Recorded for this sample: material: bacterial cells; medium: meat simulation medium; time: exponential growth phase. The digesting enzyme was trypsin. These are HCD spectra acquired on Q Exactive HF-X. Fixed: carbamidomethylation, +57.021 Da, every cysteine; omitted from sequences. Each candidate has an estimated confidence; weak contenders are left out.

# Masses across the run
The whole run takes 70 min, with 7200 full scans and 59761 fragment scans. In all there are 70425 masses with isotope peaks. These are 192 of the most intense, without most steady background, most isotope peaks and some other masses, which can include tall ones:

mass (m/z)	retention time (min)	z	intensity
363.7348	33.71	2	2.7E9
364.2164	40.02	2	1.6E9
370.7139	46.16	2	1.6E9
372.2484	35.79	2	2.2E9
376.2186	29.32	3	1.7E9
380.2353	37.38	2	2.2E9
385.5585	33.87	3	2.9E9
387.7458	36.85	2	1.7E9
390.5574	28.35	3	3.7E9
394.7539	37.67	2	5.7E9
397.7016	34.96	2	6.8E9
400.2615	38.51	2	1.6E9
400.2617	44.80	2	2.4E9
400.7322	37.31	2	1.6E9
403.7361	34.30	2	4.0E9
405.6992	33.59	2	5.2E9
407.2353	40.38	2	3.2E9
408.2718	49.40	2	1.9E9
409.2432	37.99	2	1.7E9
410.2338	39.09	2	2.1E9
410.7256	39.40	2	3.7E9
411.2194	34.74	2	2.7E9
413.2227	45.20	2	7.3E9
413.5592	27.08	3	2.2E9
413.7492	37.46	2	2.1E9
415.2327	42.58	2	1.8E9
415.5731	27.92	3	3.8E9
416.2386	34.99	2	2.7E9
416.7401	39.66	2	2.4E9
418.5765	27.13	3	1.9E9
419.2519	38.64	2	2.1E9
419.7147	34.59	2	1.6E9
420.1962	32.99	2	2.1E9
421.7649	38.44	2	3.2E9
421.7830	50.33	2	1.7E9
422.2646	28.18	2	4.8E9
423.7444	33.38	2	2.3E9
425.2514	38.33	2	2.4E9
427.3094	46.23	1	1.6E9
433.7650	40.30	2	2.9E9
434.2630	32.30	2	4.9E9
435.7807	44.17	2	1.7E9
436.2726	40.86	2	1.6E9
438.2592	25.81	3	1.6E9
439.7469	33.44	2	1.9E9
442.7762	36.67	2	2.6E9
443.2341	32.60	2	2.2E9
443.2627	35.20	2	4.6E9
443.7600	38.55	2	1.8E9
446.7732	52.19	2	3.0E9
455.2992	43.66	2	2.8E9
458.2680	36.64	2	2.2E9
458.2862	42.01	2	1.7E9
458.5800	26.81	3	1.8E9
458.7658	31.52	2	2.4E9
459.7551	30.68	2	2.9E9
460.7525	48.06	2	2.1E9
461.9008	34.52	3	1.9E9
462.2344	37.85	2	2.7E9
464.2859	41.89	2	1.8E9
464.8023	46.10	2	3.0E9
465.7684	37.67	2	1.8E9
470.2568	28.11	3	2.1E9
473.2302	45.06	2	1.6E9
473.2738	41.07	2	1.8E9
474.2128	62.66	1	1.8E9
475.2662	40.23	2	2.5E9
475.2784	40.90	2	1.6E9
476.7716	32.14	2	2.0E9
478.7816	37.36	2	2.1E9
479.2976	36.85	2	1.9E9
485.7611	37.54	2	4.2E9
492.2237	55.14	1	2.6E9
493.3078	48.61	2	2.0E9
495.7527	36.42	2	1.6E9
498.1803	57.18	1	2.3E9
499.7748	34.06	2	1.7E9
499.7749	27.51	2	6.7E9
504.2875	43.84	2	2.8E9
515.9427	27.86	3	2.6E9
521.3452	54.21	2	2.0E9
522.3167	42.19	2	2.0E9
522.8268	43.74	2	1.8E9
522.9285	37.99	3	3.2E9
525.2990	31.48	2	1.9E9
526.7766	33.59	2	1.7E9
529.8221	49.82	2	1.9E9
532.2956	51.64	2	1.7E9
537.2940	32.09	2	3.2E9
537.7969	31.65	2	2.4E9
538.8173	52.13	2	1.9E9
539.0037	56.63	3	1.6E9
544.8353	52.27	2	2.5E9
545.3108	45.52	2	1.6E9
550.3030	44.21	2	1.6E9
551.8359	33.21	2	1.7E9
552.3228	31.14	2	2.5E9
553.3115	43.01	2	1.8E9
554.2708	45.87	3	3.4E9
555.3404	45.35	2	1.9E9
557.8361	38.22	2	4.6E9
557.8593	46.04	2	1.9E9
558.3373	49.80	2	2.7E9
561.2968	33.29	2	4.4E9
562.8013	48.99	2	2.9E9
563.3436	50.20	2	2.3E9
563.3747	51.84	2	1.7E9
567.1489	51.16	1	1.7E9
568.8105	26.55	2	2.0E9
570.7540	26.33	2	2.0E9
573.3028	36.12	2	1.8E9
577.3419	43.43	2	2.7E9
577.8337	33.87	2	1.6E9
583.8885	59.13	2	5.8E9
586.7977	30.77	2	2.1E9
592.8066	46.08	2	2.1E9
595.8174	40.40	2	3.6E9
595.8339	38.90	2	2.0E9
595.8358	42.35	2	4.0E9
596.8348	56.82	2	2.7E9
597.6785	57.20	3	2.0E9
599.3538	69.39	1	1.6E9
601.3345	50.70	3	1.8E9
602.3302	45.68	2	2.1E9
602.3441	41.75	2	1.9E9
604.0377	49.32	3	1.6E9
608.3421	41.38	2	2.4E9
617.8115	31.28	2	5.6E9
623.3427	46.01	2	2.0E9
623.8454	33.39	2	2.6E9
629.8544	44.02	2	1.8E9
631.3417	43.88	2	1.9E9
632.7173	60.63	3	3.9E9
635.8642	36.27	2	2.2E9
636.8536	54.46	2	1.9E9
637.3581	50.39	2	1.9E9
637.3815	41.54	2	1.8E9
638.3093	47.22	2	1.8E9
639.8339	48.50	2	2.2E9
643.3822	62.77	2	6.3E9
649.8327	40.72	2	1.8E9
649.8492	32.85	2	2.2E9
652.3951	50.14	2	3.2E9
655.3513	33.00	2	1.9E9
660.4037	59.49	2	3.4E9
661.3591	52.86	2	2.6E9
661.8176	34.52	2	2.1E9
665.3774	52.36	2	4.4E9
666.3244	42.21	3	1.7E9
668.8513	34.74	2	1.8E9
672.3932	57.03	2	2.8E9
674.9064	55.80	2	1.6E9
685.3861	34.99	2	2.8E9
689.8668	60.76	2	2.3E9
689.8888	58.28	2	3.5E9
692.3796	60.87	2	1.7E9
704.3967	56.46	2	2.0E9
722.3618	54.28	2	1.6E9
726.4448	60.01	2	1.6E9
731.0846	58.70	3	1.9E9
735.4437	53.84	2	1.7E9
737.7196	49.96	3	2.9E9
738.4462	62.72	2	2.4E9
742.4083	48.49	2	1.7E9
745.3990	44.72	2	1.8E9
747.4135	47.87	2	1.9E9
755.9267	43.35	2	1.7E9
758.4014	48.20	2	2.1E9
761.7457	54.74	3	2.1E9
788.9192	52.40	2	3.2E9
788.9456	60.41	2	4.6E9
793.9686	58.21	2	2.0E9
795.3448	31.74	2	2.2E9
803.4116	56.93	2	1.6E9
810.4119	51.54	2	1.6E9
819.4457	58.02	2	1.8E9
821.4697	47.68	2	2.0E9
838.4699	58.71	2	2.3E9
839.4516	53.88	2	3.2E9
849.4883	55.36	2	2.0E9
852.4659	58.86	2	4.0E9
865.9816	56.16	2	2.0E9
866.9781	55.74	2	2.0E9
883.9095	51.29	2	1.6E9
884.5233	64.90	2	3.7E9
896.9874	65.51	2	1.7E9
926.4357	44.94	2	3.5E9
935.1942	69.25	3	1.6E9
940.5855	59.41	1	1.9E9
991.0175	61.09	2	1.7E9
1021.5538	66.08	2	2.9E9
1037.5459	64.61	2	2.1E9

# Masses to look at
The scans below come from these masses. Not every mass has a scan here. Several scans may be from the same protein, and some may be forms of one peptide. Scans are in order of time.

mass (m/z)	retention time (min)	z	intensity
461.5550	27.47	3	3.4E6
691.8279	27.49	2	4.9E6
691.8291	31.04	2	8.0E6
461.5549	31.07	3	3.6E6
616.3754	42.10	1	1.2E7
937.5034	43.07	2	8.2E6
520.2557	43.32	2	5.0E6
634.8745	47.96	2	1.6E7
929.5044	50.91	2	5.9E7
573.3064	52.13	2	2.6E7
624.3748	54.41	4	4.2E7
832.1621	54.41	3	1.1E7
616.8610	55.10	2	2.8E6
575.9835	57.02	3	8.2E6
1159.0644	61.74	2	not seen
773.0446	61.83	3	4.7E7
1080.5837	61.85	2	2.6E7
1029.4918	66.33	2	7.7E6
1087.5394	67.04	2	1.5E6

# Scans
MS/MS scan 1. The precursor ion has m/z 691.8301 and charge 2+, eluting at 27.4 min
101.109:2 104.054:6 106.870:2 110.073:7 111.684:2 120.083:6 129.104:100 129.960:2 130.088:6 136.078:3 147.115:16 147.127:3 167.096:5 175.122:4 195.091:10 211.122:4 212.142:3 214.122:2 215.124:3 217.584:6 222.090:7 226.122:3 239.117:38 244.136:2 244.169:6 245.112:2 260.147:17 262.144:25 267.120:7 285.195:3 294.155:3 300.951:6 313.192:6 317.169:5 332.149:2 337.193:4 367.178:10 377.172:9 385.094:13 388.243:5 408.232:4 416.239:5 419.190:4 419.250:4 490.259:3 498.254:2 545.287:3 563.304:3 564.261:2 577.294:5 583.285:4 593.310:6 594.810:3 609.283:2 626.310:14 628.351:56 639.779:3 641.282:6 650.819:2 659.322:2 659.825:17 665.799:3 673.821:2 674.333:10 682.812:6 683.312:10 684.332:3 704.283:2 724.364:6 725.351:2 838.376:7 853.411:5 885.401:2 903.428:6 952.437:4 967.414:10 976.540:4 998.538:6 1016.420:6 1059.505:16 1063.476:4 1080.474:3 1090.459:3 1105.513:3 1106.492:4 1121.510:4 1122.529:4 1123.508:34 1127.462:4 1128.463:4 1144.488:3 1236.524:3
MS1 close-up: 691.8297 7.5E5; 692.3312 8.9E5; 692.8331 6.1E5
Top hit: MKGVENM(ox)SIDDK
How sure: near certain, 99%
Labelled peaks: {"immonium K": 101.109, "immonium M": 104.054, "y1-H2O": 129.104, "y1-NH3": 130.088, "y1": 147.115, "y2-H2O": 244.136, "b2": 260.147, "y2": 262.144, "KGV internal": 285.195, "b3": 317.169, "y3": 377.172, "a4": 388.243, "b4": 416.239, "y4": 490.259, "b5": 545.287, "y5": 577.294, "y11^2+": 626.310, "b6": 659.322, "p-CH4SO^2+": 659.825, "p-H2O^2+": 682.812, "p-NH3^2+": 683.312, "y7": 838.376, "y8": 967.414, "y10-CH4SO": 1059.505, "y10-H2O": 1105.513, "y10-NH3": 1106.492, "b10": 1121.510, "y10": 1123.508, "b11": 1236.524}

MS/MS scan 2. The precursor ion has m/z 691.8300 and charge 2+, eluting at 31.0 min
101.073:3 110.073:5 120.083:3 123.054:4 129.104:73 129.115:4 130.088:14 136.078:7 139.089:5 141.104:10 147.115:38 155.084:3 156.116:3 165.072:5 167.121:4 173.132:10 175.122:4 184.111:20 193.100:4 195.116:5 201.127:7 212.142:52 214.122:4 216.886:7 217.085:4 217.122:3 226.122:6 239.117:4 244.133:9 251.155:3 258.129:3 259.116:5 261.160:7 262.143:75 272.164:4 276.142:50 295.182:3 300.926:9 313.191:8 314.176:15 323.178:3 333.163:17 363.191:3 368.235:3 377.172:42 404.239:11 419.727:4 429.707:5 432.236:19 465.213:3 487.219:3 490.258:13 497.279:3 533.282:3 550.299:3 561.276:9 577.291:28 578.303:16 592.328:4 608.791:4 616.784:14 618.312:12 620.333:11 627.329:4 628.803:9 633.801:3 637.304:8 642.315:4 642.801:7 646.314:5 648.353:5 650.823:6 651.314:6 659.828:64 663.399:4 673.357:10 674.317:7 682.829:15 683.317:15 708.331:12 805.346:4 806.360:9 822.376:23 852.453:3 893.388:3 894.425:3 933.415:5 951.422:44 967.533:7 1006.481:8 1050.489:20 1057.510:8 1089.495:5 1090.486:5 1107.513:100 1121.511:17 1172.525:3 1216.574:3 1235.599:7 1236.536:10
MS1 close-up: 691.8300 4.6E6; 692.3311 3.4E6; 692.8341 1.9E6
The same precursor as scan 1, but 4 min later. A modification may sit on another residue here, which would move the fragments between the two sites. Shared peaks include scan 1's b10, b11, y1, y2, y3, y4 and y5.
Top hit: M(ox)KGVENMSIDDK
How sure: near certain, 99%
Labelled peaks: {"y1-H2O": 129.104, "y1-NH3": 130.088, "y1": 147.115, "SI-CO internal": 173.132, "SI internal": 201.127, "b2-CH4SO": 212.142, "y2-H2O": 244.133, "b2-H2O": 258.129, "b2-NH3": 259.116, "y2": 262.143, "b2": 276.142, "b3": 333.163, "b4-CH4SO": 368.235, "y3": 377.172, "a4": 404.239, "b4": 432.236, "y4": 490.258, "b5-CH4SO": 497.279, "a5": 533.282, "b5": 561.276, "y5": 577.291, "y11^2+": 618.312, "p-CH4SO^2+": 659.828, "p-H2O^2+": 682.829, "p-NH3^2+": 683.317, "y6": 708.331, "y7-NH3": 805.346, "b7": 806.360, "y7": 822.376, "b8": 893.388, "y8-H2O": 933.415, "y8": 951.422, "b9": 1006.481, "y9": 1050.489, "b10-CH4SO": 1057.510, "y10-H2O": 1089.495, "y10-NH3": 1090.486, "y10": 1107.513, "b10": 1121.511, "y11": 1235.599, "b11": 1236.536}

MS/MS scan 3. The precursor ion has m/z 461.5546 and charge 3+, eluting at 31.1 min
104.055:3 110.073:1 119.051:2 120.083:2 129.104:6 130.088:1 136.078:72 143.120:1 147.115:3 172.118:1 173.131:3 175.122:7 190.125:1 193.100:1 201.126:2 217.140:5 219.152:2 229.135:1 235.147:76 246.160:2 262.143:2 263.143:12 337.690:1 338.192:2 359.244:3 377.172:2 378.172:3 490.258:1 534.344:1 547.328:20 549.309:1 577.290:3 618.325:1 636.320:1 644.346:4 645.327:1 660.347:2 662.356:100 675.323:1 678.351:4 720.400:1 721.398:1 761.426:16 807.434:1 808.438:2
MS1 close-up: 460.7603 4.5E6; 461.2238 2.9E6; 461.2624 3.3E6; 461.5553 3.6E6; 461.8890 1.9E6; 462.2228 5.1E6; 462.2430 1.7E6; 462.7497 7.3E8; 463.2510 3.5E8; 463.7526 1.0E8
Same neutral mass as scan 2, at another charge and at about the same time. Shared peaks include scan 2's y1, y2, y3, y4 and y5.
Top hit: M(ox)KGVENMSIDDK
How sure: likely, 75%
Runners-up: MKGVENM(ox)SIDDK - long shot, 10%
Positional isomers that this scan does not fully resolve.
Labelled peaks, taking the likeliest candidate: {"immonium M": 104.055, "y1-H2O": 129.104, "y1-NH3": 130.088, "y1": 147.115, "y2": 262.143, "y3": 377.172, "y4": 490.258, "y5": 577.290, "b6": 675.323}

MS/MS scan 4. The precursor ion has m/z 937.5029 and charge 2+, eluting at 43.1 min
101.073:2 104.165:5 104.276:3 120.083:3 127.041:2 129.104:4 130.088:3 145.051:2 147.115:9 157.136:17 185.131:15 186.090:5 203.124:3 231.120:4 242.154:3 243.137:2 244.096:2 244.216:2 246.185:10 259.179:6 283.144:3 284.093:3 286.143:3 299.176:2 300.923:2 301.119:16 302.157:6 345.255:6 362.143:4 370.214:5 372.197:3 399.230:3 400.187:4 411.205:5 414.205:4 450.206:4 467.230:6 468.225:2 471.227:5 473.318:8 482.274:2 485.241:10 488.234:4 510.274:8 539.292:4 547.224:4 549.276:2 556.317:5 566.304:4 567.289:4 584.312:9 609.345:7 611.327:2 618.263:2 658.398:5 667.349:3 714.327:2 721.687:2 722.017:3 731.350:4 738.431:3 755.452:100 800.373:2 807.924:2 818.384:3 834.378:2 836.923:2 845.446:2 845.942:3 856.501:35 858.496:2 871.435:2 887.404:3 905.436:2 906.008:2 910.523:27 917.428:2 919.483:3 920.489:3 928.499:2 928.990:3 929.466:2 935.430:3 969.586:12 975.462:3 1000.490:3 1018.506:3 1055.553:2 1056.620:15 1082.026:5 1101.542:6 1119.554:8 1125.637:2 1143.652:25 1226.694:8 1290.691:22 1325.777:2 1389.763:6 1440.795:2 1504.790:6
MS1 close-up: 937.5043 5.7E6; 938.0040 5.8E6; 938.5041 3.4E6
Top hit: AIGQDVM(ox)SSLTPGQQVVK
How sure: near certain, 99%
Labelled peaks: {"immonium Q": 101.073, "y1-H2O": 129.104, "y1-NH3": 130.088, "y1": 147.115, "a2": 157.136, "b2": 185.131, "GQ internal": 186.090, "b3": 242.154, "QD internal": 244.096, "y2": 246.185, "PGQ internal": 283.144, "IGQ internal": 299.176, "GQD internal": 301.119, "y3": 345.255, "DVM(ox) internal": 362.143, "b4": 370.214, "SLTP internal": 399.230, "GQDV internal": 400.187, "PGQQ internal": 411.205, "IGQD internal": 414.205, "b5-H2O": 467.230, "y4": 473.318, "b5": 485.241, "PGQQV internal": 510.274, "a6": 556.317, "b6-H2O": 566.304, "b6-NH3": 567.289, "b6": 584.312, "PGQQVV internal": 609.345, "y6": 658.398, "b7-CH4SO": 667.349, "b7-NH3": 714.327, "b7": 731.350, "y7-NH3": 738.431, "y7": 755.452, "b8-H2O": 800.373, "y15-H2O^2+": 807.924, "b8": 818.384, "y16-NH3^2+": 836.923, "y16^2+": 845.446, "y16^2+ iso1": 845.942, "y8": 856.501, "b9-H2O": 887.404, "p-H2O^2+": 928.499, "p-NH3^2+": 928.990, "y9": 969.586, "b10-H2O": 1000.490, "b10": 1018.506, "b11-CH4SO": 1055.553, "y10": 1056.620, "b11-H2O": 1101.542, "b11": 1119.554, "y11-H2O": 1125.637, "y11": 1143.652, "y12-CH4SO": 1226.694, "y12": 1290.691, "y13": 1389.763, "y14-CH4SO": 1440.795, "y14": 1504.790}

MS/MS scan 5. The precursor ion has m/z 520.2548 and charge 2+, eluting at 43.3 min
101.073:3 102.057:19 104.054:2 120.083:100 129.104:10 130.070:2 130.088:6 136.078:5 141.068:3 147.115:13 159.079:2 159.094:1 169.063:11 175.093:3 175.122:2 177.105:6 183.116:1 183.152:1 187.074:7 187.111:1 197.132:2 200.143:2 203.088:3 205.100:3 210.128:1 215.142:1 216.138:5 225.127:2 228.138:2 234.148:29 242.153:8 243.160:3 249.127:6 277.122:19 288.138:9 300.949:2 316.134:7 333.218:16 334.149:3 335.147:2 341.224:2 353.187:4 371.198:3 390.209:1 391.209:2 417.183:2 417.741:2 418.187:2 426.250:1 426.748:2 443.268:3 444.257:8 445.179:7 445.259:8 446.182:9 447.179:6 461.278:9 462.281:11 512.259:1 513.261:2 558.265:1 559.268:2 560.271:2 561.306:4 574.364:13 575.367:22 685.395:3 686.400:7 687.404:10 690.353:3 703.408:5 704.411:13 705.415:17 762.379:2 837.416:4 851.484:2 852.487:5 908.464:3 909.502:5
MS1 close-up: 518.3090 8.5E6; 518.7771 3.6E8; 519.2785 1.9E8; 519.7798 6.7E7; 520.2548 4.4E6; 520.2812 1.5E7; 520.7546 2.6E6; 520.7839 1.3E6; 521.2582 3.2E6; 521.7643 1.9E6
Top hit: MAFEGLSER
How sure: near certain, 98%
Labelled peaks: {"immonium E": 102.057, "immonium M": 104.054, "immonium F": 120.083, "a2": 175.093, "y1": 175.122, "b2": 203.088, "y5": 561.306, "y6": 690.353, "y7": 837.416, "y8": 908.464}
Probable co-eluting peptide: EGFELQVSK, 2+, precursor 518.78. Ions: y1 147.115, b2 187.074, y2 234.148, y3 333.218, y4 461.278, y5 574.364, y6 703.408

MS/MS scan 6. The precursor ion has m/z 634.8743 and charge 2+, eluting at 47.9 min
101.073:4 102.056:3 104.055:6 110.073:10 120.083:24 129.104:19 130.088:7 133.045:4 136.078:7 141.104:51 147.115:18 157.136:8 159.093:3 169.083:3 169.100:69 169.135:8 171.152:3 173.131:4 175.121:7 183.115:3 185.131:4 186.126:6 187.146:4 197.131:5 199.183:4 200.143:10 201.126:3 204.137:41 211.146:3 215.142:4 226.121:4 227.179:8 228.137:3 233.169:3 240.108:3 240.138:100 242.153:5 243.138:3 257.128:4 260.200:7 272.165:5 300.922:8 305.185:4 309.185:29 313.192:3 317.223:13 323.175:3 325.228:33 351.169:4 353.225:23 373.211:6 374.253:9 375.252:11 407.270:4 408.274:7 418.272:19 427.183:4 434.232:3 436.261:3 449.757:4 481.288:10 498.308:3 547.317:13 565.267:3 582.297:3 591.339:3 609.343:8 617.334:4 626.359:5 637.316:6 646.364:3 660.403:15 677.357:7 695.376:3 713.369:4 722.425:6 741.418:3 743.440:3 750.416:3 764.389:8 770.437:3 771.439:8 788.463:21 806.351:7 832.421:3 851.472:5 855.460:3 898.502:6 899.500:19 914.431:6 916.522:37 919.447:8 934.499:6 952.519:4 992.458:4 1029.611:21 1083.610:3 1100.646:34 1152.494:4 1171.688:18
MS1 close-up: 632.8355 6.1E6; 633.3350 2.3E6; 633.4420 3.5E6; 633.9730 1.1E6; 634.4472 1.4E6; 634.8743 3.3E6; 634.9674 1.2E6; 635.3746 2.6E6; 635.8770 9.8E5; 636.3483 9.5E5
Top hit: PAAIQQLETLGK
How sure: near certain, 99%
Labelled peaks: {"immonium Q": 101.073, "immonium E": 102.056, "y1-H2O": 129.104, "y1-NH3": 130.088, "a2": 141.104, "y1": 147.115, "AI-CO internal": 157.136, "b2": 169.100, "AI internal": 185.131, "y2-H2O": 186.126, "TL-CO internal": 187.146, "TL-H2O internal": 197.131, "y2": 204.137, "TL internal": 215.142, "b3": 240.138, "IQ internal": 242.153, "LE internal": 243.138, "QQ internal": 257.128, "TLG internal": 272.165, "AIQ internal": 313.192, "y3": 317.223, "a4": 325.228, "b4": 353.225, "y4": 418.272, "y8-H2O^2+": 449.757, "b5": 481.288, "y5": 547.317, "b6-H2O": 591.339, "b6": 609.343, "p-NH3^2+": 626.359, "y6": 660.403, "b7": 722.425, "y7-NH3": 771.439, "y7": 788.463, "b8": 851.472, "y8-NH3": 899.500, "y8": 916.522, "b9": 952.519, "y9": 1029.611, "y10-NH3": 1083.610, "y10": 1100.646, "y11": 1171.688}

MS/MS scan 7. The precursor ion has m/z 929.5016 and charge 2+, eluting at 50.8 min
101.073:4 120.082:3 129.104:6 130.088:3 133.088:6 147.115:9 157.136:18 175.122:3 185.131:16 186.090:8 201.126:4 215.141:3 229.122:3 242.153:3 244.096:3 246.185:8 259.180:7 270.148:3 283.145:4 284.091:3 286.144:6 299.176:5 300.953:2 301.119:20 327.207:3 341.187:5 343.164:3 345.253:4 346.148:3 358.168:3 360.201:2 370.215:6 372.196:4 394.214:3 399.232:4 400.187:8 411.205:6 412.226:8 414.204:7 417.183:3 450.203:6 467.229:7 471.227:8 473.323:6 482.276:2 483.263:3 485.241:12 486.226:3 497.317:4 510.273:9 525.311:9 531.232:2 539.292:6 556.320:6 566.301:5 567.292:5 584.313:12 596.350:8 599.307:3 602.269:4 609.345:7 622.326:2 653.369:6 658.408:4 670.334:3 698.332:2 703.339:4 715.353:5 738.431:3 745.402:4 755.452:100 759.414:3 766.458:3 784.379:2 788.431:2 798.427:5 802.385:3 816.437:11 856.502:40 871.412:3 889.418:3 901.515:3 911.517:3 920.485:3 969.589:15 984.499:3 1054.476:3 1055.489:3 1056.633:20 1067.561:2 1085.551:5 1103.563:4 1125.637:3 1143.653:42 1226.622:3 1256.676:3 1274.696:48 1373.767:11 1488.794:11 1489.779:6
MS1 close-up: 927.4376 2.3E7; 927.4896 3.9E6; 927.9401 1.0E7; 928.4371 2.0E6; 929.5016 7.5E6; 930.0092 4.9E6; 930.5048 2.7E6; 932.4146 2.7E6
Compared with scan 4, this peptide measures about 16.00 Da lighter. Shared peaks include that scan's b6, y1, y2, y3, y7, y8, y9 and y11. Moved by the same mass: that scan's b7 to 715.353, b8 to 802.385, b11 to 1103.563, y12 to 1274.696, y13 to 1373.767.
Top hit: AIGQDVMSSLTPGQQVVK
How sure: near certain, 99%
Labelled peaks: {"immonium Q": 101.073, "y1-H2O": 129.104, "y1-NH3": 130.088, "y1": 147.115, "a2": 157.136, "b2": 185.131, "GQ internal": 186.090, "SL internal": 201.126, "LT internal": 215.141, "b3": 242.153, "QD internal": 244.096, "y2": 246.185, "PGQ internal": 283.145, "IGQ internal": 299.176, "GQD internal": 301.119, "QVV internal": 327.207, "QDV internal": 343.164, "y3": 345.253, "DVM internal": 346.148, "b4": 370.215, "SLTP internal": 399.232, "GQDV internal": 400.187, "PGQQ internal": 411.205, "IGQD internal": 414.204, "b5-H2O": 467.229, "b5": 485.241, "PGQQV internal": 510.273, "a6": 556.320, "b6-H2O": 566.301, "b6": 584.313, "PGQQVV internal": 609.345, "b7-NH3": 698.332, "b7": 715.353, "y7-NH3": 738.431, "y7": 755.452, "b8-H2O": 784.379, "b8": 802.385, "y8": 856.502, "b9-H2O": 871.412, "b9": 889.418, "y9": 969.589, "b10-H2O": 984.499, "b11-H2O": 1085.551, "b11": 1103.563, "y11-H2O": 1125.637, "y11": 1143.653, "y12-H2O": 1256.676, "y12": 1274.696, "y13": 1373.767, "y14": 1488.794}

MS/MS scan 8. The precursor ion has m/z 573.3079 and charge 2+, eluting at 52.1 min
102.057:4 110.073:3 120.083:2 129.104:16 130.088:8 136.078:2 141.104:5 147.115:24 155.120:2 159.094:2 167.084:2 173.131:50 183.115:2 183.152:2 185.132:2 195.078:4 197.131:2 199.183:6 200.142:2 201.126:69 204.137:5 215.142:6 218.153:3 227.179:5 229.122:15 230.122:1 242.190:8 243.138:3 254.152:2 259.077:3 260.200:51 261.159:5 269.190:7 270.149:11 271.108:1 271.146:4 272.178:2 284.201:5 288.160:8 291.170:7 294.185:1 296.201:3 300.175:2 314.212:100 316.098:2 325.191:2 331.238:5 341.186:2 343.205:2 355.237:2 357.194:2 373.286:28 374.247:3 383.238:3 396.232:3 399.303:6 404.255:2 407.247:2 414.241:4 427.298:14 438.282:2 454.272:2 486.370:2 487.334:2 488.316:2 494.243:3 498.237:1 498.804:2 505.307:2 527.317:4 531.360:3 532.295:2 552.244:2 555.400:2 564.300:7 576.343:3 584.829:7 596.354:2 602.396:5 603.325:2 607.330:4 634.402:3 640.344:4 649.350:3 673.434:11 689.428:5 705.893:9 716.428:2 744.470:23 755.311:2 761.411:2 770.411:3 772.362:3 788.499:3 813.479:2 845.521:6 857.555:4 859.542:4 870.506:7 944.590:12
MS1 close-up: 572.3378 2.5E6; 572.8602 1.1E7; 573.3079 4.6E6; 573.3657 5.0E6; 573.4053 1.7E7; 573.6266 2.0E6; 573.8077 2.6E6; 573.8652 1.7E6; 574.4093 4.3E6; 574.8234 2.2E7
Top hit: QM(ox)GPLDDLLK
How sure: near certain, 99%
Labelled peaks: {"y1-H2O": 129.104, "y1-NH3": 130.088, "y1": 147.115, "y2-H2O": 242.190, "b2-NH3": 259.077, "y2": 260.200, "b3-NH3": 316.098, "y3": 373.286, "y7^2+": 407.247, "y4": 488.316, "p-H2O^2+": 564.300, "y6": 716.428, "b7-H2O": 755.311, "y7": 813.479, "y8": 870.506}

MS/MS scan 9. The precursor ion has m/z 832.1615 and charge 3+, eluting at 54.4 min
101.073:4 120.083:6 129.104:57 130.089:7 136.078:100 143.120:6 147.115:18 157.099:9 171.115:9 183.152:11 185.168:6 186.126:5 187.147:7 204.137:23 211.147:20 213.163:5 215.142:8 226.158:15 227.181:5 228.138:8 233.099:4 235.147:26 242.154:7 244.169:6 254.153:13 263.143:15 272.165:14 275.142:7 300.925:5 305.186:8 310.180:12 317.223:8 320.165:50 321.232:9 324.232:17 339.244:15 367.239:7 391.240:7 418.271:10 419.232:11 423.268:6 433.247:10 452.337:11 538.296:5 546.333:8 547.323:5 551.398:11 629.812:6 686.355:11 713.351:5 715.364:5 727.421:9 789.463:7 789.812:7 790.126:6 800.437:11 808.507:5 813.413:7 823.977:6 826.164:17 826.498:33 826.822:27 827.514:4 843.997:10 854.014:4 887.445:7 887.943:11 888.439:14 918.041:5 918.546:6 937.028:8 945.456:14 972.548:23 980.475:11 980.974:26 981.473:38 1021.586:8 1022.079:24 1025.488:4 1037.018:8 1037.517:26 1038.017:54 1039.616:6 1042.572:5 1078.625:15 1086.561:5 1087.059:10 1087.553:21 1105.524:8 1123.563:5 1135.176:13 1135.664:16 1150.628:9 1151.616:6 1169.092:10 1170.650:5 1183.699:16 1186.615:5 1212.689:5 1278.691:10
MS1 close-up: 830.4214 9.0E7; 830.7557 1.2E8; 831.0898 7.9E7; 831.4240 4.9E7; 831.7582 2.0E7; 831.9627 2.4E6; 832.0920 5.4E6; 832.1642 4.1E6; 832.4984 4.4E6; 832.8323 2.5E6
Against scan 6, this peptide measures about 1225.73 Da heavier. Shared peaks include that scan's y1, y2, y3, y4 and y5.
Top hit: KPLLVAADVYRPAAIQQLETLGK
How sure: near certain, 99%
Labelled peaks: {"immonium Q": 101.073, "y1-H2O": 129.104, "y1-NH3": 130.089, "immonium Y": 136.078, "y1": 147.115, "y2-H2O": 186.126, "y2": 204.137, "b2": 226.158, "VAA internal": 242.154, "TLG-H2O internal": 254.153, "TLG internal": 272.165, "y3": 317.223, "b3-H2O": 321.232, "PLL internal": 324.232, "b3": 339.244, "y4": 418.271, "y5": 547.323, "b5": 551.398, "y22^3+": 789.463, "b8": 808.507, "p-H2O^3+": 826.164, "p-H2O^3+ iso1": 826.498, "y15^2+": 843.997, "b16^2+": 854.014, "b17^2+": 918.041, "b17^2+ iso1": 918.546, "y17^2+": 937.028, "y18^2+": 972.548, "y19^2+": 1022.079, "y20^2+": 1078.625, "y21^2+": 1135.176, "y22^2+": 1183.699}

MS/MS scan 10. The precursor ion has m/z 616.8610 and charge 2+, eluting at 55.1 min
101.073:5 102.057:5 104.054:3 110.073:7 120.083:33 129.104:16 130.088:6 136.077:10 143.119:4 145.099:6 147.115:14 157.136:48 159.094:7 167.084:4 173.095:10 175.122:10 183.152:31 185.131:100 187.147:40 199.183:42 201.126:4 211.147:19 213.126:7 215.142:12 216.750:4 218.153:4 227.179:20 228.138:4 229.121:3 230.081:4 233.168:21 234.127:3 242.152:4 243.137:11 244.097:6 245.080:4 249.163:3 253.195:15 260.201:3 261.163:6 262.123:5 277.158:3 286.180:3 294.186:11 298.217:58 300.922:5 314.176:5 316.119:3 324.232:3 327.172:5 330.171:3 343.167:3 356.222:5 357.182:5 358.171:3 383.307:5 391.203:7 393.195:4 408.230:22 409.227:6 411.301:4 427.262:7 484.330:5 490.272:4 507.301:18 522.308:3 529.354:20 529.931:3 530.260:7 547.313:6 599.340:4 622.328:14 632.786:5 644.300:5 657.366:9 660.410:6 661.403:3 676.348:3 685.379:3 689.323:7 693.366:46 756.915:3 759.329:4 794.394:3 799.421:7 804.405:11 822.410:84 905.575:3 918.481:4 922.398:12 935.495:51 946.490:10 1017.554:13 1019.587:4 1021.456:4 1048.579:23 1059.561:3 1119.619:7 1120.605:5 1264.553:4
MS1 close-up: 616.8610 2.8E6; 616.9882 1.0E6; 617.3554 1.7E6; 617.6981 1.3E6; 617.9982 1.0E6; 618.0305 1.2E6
Top hit: LALLEADVNFK
How sure: very likely, 90%
Labelled peaks: {"immonium E": 102.057, "immonium F": 120.083, "y1-H2O": 129.104, "y1-NH3": 130.088, "y1": 147.115, "a2": 157.136, "b2": 185.131, "LL-CO internal": 199.183, "LE-CO internal": 215.142, "LL internal": 227.179, "NF-CO internal": 234.127, "LE internal": 243.137, "NF internal": 262.123, "y2-NH3": 277.158, "y2": 294.186, "b3": 298.217, "LEA internal": 314.176, "EAD internal": 316.119, "LLE internal": 356.222, "a4": 383.307, "y3-NH3": 391.203, "y3": 408.230, "b4": 411.301, "ALLE internal": 427.262, "y4-NH3": 490.272, "y4": 507.301, "y5": 622.328, "y6": 693.366, "y7-H2O": 804.405, "y7": 822.410, "y8": 935.495, "y9": 1048.579, "y10": 1119.619}

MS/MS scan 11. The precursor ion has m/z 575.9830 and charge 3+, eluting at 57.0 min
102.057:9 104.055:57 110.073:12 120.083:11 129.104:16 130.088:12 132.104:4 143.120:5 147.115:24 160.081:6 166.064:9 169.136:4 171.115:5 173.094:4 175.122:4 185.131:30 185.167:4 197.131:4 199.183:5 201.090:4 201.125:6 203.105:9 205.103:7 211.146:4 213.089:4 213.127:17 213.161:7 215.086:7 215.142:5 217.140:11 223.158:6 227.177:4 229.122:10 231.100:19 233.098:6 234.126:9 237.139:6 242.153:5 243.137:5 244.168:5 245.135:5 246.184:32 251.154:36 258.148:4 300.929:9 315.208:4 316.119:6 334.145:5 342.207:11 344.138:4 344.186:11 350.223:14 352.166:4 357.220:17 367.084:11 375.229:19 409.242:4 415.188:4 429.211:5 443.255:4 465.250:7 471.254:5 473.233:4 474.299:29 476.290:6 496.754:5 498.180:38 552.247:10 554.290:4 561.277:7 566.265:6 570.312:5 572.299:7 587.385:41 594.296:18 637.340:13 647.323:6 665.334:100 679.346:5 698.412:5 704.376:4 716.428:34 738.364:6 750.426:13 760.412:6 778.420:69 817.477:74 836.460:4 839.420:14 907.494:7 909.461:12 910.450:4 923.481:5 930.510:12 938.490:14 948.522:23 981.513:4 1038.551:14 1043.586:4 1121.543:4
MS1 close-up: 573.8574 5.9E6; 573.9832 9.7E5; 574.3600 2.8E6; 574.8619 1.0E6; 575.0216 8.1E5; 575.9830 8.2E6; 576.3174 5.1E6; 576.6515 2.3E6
Top hit: LHVDEALMTELVEVK
How sure: near certain, 99%
Labelled peaks: {"immonium E": 102.057, "immonium M": 104.055, "immonium H": 110.073, "y1-H2O": 129.104, "y1-NH3": 130.088, "y1": 147.115, "EA-CO internal": 173.094, "AL internal": 185.131, "LV-CO internal": 185.167, "EA internal": 201.090, "VE-CO internal": 201.125, "TE-CO internal": 203.105, "MT-CO internal": 205.103, "TE-H2O internal": 213.089, "LV internal": 213.161, "MT-H2O internal": 215.086, "EL-CO internal": 215.142, "LM-CO internal": 217.140, "a2": 223.158, "VE internal": 229.122, "TE internal": 231.100, "MT internal": 233.098, "HV internal": 237.139, "EL internal": 243.137, "LM internal": 245.135, "y2": 246.184, "b2": 251.154, "DEA internal": 316.119, "ELV internal": 342.207, "TEL internal": 344.186, "b3": 350.223, "HVD internal": 352.166, "y3-H2O": 357.220, "y3": 375.229, "y7^2+": 409.242, "VDEA internal": 415.188, "TELV internal": 443.255, "b4": 465.250, "ELVE internal": 471.254, "y4": 474.299, "b9-H2O^2+": 496.754, "b10-H2O^2+": 561.277, "p-NH3^3+": 570.312, "y5": 587.385, "b5": 594.296, "a6": 637.340, "b6-H2O": 647.323, "b6": 665.334, "y6-H2O": 698.412, "y6": 716.428, "a7": 750.426, "b7-H2O": 760.412, "b7": 778.420, "y7": 817.477, "b8": 909.461, "y8-H2O": 930.510, "y8": 948.522, "y9-H2O": 1043.586, "b10-H2O": 1121.543}

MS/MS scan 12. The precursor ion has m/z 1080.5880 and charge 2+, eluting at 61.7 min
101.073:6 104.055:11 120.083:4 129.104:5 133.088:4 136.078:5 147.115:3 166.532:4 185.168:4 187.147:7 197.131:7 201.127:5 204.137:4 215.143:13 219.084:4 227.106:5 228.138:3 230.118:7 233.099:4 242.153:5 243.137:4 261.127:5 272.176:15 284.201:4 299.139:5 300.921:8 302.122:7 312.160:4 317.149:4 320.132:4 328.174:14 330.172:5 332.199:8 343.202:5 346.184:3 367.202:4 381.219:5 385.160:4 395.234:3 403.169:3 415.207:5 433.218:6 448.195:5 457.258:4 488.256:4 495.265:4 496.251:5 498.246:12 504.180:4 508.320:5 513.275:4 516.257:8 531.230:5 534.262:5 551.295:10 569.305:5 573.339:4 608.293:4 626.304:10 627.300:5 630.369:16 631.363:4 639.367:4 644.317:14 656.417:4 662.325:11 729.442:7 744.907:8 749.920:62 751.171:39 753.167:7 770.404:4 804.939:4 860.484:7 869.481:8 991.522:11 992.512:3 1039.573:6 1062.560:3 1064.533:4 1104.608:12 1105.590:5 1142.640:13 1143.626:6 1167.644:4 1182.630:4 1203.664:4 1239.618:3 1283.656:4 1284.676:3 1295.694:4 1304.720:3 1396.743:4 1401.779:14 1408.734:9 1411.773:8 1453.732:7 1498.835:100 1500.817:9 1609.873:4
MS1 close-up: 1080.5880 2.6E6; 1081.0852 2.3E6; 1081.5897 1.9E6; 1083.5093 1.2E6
Top hit: LTMSTQPPTVLMMVGLQGAGK
How sure: very likely, 90%
Labelled peaks: {"immonium Q": 101.073, "immonium M": 104.055, "y1-H2O": 129.104, "y1": 147.115, "a2": 187.147, "b2-H2O": 197.131, "TV internal": 201.127, "y2": 204.137, "b2": 215.143, "MS internal": 219.084, "TQ internal": 230.118, "TM internal": 233.099, "LQ internal": 242.153, "STQ-H2O internal": 299.139, "TMS-H2O internal": 302.122, "STQ internal": 317.149, "TMS internal": 320.132, "b3-H2O": 328.174, "y4": 332.199, "b3": 346.184, "PPTV internal": 395.234, "b4-H2O": 415.207, "b4": 433.218, "MSTQ internal": 448.195, "PPTVL internal": 508.320, "b5-H2O": 516.257, "b5": 534.262, "y6": 573.339, "y7": 630.369, "PPTVLM internal": 639.367, "b6-H2O": 644.317, "b6": 662.325, "y8": 729.442, "y15^2+": 749.920, "y16-H2O^2+": 804.939, "y9": 860.484, "y10": 991.522, "y11": 1104.608, "y12": 1203.664, "b12-NH3": 1283.656, "y13": 1304.720, "y14": 1401.779, "y15": 1498.835, "y16-NH3": 1609.873}

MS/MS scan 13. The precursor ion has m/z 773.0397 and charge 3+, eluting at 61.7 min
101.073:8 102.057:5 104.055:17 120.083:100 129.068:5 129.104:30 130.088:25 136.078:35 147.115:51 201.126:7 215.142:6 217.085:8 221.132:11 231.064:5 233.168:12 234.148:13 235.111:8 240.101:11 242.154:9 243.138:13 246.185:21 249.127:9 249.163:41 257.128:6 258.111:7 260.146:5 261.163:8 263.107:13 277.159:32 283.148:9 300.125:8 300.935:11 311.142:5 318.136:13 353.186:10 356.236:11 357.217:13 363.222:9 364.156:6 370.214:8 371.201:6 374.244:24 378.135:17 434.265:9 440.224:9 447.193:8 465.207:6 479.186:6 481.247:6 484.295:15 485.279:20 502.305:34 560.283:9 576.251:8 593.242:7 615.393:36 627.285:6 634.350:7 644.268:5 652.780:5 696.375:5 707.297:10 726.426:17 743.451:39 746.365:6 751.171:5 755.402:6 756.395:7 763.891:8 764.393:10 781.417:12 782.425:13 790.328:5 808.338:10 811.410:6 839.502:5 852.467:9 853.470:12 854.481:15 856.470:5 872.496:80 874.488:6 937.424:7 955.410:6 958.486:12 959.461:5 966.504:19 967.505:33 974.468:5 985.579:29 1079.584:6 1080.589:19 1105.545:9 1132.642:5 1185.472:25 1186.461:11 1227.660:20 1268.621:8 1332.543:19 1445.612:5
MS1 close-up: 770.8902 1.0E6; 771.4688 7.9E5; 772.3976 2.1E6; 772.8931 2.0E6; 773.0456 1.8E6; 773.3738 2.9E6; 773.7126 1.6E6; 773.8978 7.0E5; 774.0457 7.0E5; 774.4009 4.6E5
Top hit: MKDNSMTFDDFLEQLQQVK
How sure: very likely, 90%
Labelled peaks: {"immonium Q": 101.073, "immonium E": 102.057, "immonium M": 104.055, "immonium F": 120.083, "y1-H2O": 129.104, "y1-NH3": 130.088, "y1": 147.115, "LE-CO internal": 215.142, "TF-CO internal": 221.132, "DD internal": 231.064, "FL-CO internal": 233.168, "FD-CO internal": 235.111, "EQ-H2O internal": 240.101, "QL internal": 242.154, "LE internal": 243.138, "y2": 246.185, "TF internal": 249.127, "QQ internal": 257.128, "EQ internal": 258.111, "b2": 260.146, "FL internal": 261.163, "FD internal": 263.107, "LEQ-H2O internal": 353.186, "y3-H2O": 356.236, "y3-NH3": 357.217, "TFD internal": 364.156, "QLQ internal": 370.214, "LEQ internal": 371.201, "y3": 374.244, "FDD internal": 378.135, "TFDD internal": 479.186, "y8-H2O^2+": 484.295, "y4-NH3": 485.279, "y4": 502.305, "b5": 576.251, "b10^2+": 593.242, "y5": 615.393, "b6": 707.297, "y6-NH3": 726.426, "y6": 743.451, "y12^2+": 755.402, "b7-H2O": 790.328, "b7": 808.338, "y7-H2O": 854.481, "y7": 872.496, "b8": 955.410, "y8": 985.579, "y9": 1132.642, "b10": 1185.472, "b11": 1332.543, "b12": 1445.612}

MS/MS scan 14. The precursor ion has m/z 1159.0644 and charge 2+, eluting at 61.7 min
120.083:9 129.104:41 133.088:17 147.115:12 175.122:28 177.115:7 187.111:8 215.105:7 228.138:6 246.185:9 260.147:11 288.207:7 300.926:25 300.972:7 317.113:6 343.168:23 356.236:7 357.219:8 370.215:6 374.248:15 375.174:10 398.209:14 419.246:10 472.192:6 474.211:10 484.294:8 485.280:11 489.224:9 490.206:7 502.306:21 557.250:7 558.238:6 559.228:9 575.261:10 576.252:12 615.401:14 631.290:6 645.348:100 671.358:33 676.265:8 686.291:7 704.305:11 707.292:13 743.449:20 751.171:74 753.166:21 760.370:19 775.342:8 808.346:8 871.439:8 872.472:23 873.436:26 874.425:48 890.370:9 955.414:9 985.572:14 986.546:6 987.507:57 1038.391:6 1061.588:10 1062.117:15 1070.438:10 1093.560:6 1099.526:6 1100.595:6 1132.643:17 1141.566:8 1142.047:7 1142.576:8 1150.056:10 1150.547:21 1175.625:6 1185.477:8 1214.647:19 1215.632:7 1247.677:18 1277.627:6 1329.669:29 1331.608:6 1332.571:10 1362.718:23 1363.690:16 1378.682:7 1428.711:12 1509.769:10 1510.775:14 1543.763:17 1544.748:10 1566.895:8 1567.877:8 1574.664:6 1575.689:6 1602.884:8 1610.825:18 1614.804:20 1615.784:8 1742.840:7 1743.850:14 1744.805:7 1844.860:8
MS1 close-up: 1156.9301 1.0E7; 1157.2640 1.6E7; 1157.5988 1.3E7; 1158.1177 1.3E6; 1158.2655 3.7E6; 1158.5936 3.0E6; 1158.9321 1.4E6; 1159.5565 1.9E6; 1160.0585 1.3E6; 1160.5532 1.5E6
Same neutral mass as scan 13, in a different charge state and at about the same time. Recurring here: scan 13's b10, y1, y2, y3, y4, y6, y8 and y9.
Top hit: MKDNSMTFDDFLEQLQQVK
How sure: near certain, 99%
Labelled peaks: {"immonium F": 120.083, "y1-H2O": 129.104, "y1": 147.115, "y2": 246.185, "b2": 260.147, "DNS internal": 317.113, "y3-H2O": 356.236, "y3-NH3": 357.219, "QLQ internal": 370.215, "y3": 374.248, "b3": 375.174, "b4-NH3": 472.192, "y4-H2O": 484.294, "y4-NH3": 485.280, "b4": 489.224, "y4": 502.306, "b5-H2O": 558.238, "b5-NH3": 559.228, "b5": 576.252, "b6": 707.292, "y6": 743.449, "b7": 808.346, "y14^2+": 871.439, "b8": 955.414, "y8": 985.572, "b9": 1070.438, "y9": 1132.643, "p-H2O^2+": 1150.056, "p-NH3^2+": 1150.547, "b10": 1185.477, "y10": 1247.677, "y11": 1362.718, "y12": 1509.769, "y12 iso1": 1510.775, "b13": 1574.664, "y13": 1610.825}

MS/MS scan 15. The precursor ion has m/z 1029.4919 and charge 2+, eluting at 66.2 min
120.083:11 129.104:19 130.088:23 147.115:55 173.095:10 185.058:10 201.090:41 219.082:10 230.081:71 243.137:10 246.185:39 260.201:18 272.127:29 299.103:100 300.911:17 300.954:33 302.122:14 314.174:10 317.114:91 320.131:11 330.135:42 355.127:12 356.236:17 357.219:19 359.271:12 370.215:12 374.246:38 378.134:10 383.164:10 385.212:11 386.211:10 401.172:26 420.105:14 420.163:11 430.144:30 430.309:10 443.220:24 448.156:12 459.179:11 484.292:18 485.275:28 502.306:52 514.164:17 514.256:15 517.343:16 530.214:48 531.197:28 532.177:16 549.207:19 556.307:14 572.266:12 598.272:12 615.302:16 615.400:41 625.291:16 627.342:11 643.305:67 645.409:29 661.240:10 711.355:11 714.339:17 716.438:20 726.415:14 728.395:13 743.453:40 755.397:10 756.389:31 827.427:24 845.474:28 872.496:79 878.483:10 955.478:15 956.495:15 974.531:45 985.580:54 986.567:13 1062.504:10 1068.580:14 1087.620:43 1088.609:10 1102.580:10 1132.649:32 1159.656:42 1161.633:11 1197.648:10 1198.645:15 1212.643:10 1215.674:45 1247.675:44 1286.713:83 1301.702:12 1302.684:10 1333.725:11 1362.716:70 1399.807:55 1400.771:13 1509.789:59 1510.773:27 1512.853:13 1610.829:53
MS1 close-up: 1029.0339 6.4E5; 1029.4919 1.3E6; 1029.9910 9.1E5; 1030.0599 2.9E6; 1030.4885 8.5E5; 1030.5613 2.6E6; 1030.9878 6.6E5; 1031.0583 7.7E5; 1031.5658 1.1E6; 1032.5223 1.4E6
Relative to scan 13, the neutral mass is about 259.13 Da lighter. The peaks in common include that scan's y2, y3, y4, y6, y7, y8, y9 and y12^2+. Shifted by that mass: that scan's b5 to 317.114 (b3 here), b7 to 549.207 (b5 here).
Top hit: DNSMTFDDFLEQLQQVK
How sure: near certain, 99%
Labelled peaks: {"immonium F": 120.083, "y1-H2O": 129.104, "y1-NH3": 130.088, "y1": 147.115, "b2": 230.081, "y2": 246.185, "b3-H2O": 299.103, "SMT-H2O internal": 302.122, "b3": 317.114, "SMT internal": 320.131, "y3-H2O": 356.236, "y3-NH3": 357.219, "QLQ internal": 370.215, "y3": 374.246, "FDD internal": 378.134, "a4": 420.163, "b4-H2O": 430.144, "b4": 448.156, "y8-H2O^2+": 484.292, "y4-NH3": 485.275, "y4": 502.306, "b5-H2O": 531.197, "b5-NH3": 532.177, "b5": 549.207, "y6": 743.453, "y12^2+": 755.397, "y7": 872.496, "y8": 985.580, "y9": 1132.649, "y10": 1247.675, "y11": 1362.716, "y12": 1509.789, "y13": 1610.829}

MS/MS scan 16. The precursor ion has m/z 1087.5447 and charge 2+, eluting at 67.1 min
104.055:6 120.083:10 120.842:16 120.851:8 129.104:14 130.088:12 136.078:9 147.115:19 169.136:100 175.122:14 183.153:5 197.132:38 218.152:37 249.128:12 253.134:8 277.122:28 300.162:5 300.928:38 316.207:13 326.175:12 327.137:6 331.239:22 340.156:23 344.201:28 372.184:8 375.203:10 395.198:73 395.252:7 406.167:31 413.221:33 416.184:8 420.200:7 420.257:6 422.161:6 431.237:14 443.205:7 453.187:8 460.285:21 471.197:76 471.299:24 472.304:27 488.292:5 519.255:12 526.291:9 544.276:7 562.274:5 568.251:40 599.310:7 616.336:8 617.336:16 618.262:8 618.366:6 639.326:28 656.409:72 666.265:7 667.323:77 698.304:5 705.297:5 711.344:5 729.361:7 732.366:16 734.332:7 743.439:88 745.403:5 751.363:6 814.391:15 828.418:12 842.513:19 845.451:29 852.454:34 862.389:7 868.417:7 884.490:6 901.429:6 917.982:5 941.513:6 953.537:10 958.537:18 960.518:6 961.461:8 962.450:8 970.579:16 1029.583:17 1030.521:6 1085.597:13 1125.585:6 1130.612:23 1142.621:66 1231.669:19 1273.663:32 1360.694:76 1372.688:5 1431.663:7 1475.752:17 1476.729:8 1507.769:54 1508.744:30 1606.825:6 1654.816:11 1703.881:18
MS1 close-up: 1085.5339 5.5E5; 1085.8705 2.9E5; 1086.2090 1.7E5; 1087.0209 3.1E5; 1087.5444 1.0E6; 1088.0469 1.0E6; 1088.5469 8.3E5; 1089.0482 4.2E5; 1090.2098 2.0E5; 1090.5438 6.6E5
Top hit: (pyro)-QLDMPVFSMGDQVSPVEIAK
How sure: near certain, 99%
Labelled peaks: {"immonium M": 104.055, "immonium F": 120.083, "y1-H2O": 129.104, "y1-NH3": 130.088, "y1": 147.115, "a2": 197.132, "y2": 218.152, "PVE internal": 326.175, "y3": 331.239, "b3": 340.156, "PVF internal": 344.201, "PVFS internal": 431.237, "a4": 443.205, "b4-H2O": 453.187, "y4": 460.285, "b4": 471.197, "PVFSM internal": 562.274, "b5": 568.251, "a6": 639.326, "y6": 656.409, "b6": 667.323, "y7": 743.439, "b7": 814.391, "y8": 842.513, "y16^2+": 852.454, "b8": 901.429, "y17^2+": 917.982, "y9-NH3": 953.537, "y9": 970.579, "y10": 1085.597, "y11-NH3": 1125.585, "y11": 1142.621, "y12": 1273.663, "y13": 1360.694, "b13": 1431.663, "y14": 1507.769, "y15": 1606.825, "y16": 1703.881}

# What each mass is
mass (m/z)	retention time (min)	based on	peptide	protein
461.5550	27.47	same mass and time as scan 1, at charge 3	MKGVENM(ox)SIDDK	ffh
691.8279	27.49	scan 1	MKGVENM(ox)SIDDK	ffh
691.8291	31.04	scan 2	M(ox)KGVENMSIDDK	ffh
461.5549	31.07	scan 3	M(ox)KGVENMSIDDK (site uncertain)	ffh
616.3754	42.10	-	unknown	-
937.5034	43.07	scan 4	AIGQDVM(ox)SSLTPGQQVVK	ffh
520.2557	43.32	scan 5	MAFEGLSER	ffh
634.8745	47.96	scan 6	PAAIQQLETLGK	ffh
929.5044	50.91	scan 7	AIGQDVMSSLTPGQQVVK	ffh
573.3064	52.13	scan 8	QM(ox)GPLDDLLK	ffh
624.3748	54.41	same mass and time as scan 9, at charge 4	KPLLVAADVYRPAAIQQLETLGK	ffh
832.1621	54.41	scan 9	KPLLVAADVYRPAAIQQLETLGK	ffh
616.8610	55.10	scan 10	LALLEADVNFK	ffh
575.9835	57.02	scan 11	LHVDEALMTELVEVK	ffh
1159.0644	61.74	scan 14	MKDNSMTFDDFLEQLQQVK	ffh
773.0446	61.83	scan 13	MKDNSMTFDDFLEQLQQVK	ffh
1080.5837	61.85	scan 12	LTMSTQPPTVLMMVGLQGAGK	ffh
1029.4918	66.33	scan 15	DNSMTFDDFLEQLQQVK	ffh
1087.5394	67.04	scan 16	(pyro)-QLDMPVFSMGDQVSPVEIAK	ffh

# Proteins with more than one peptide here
- Scans 1, 2, 3, 4, 5, 6, 7, 8, 9, 10, 11, 12, 13, 14, 15 and 16: 12 peptides of Signal recognition particle protein (ffh, A0A1D2K7G6). These scans cover residues 1-9, 37-47, 60-77, 94-114, 132-174, 196-210, 324-352 and 360-371 of its 454 residues.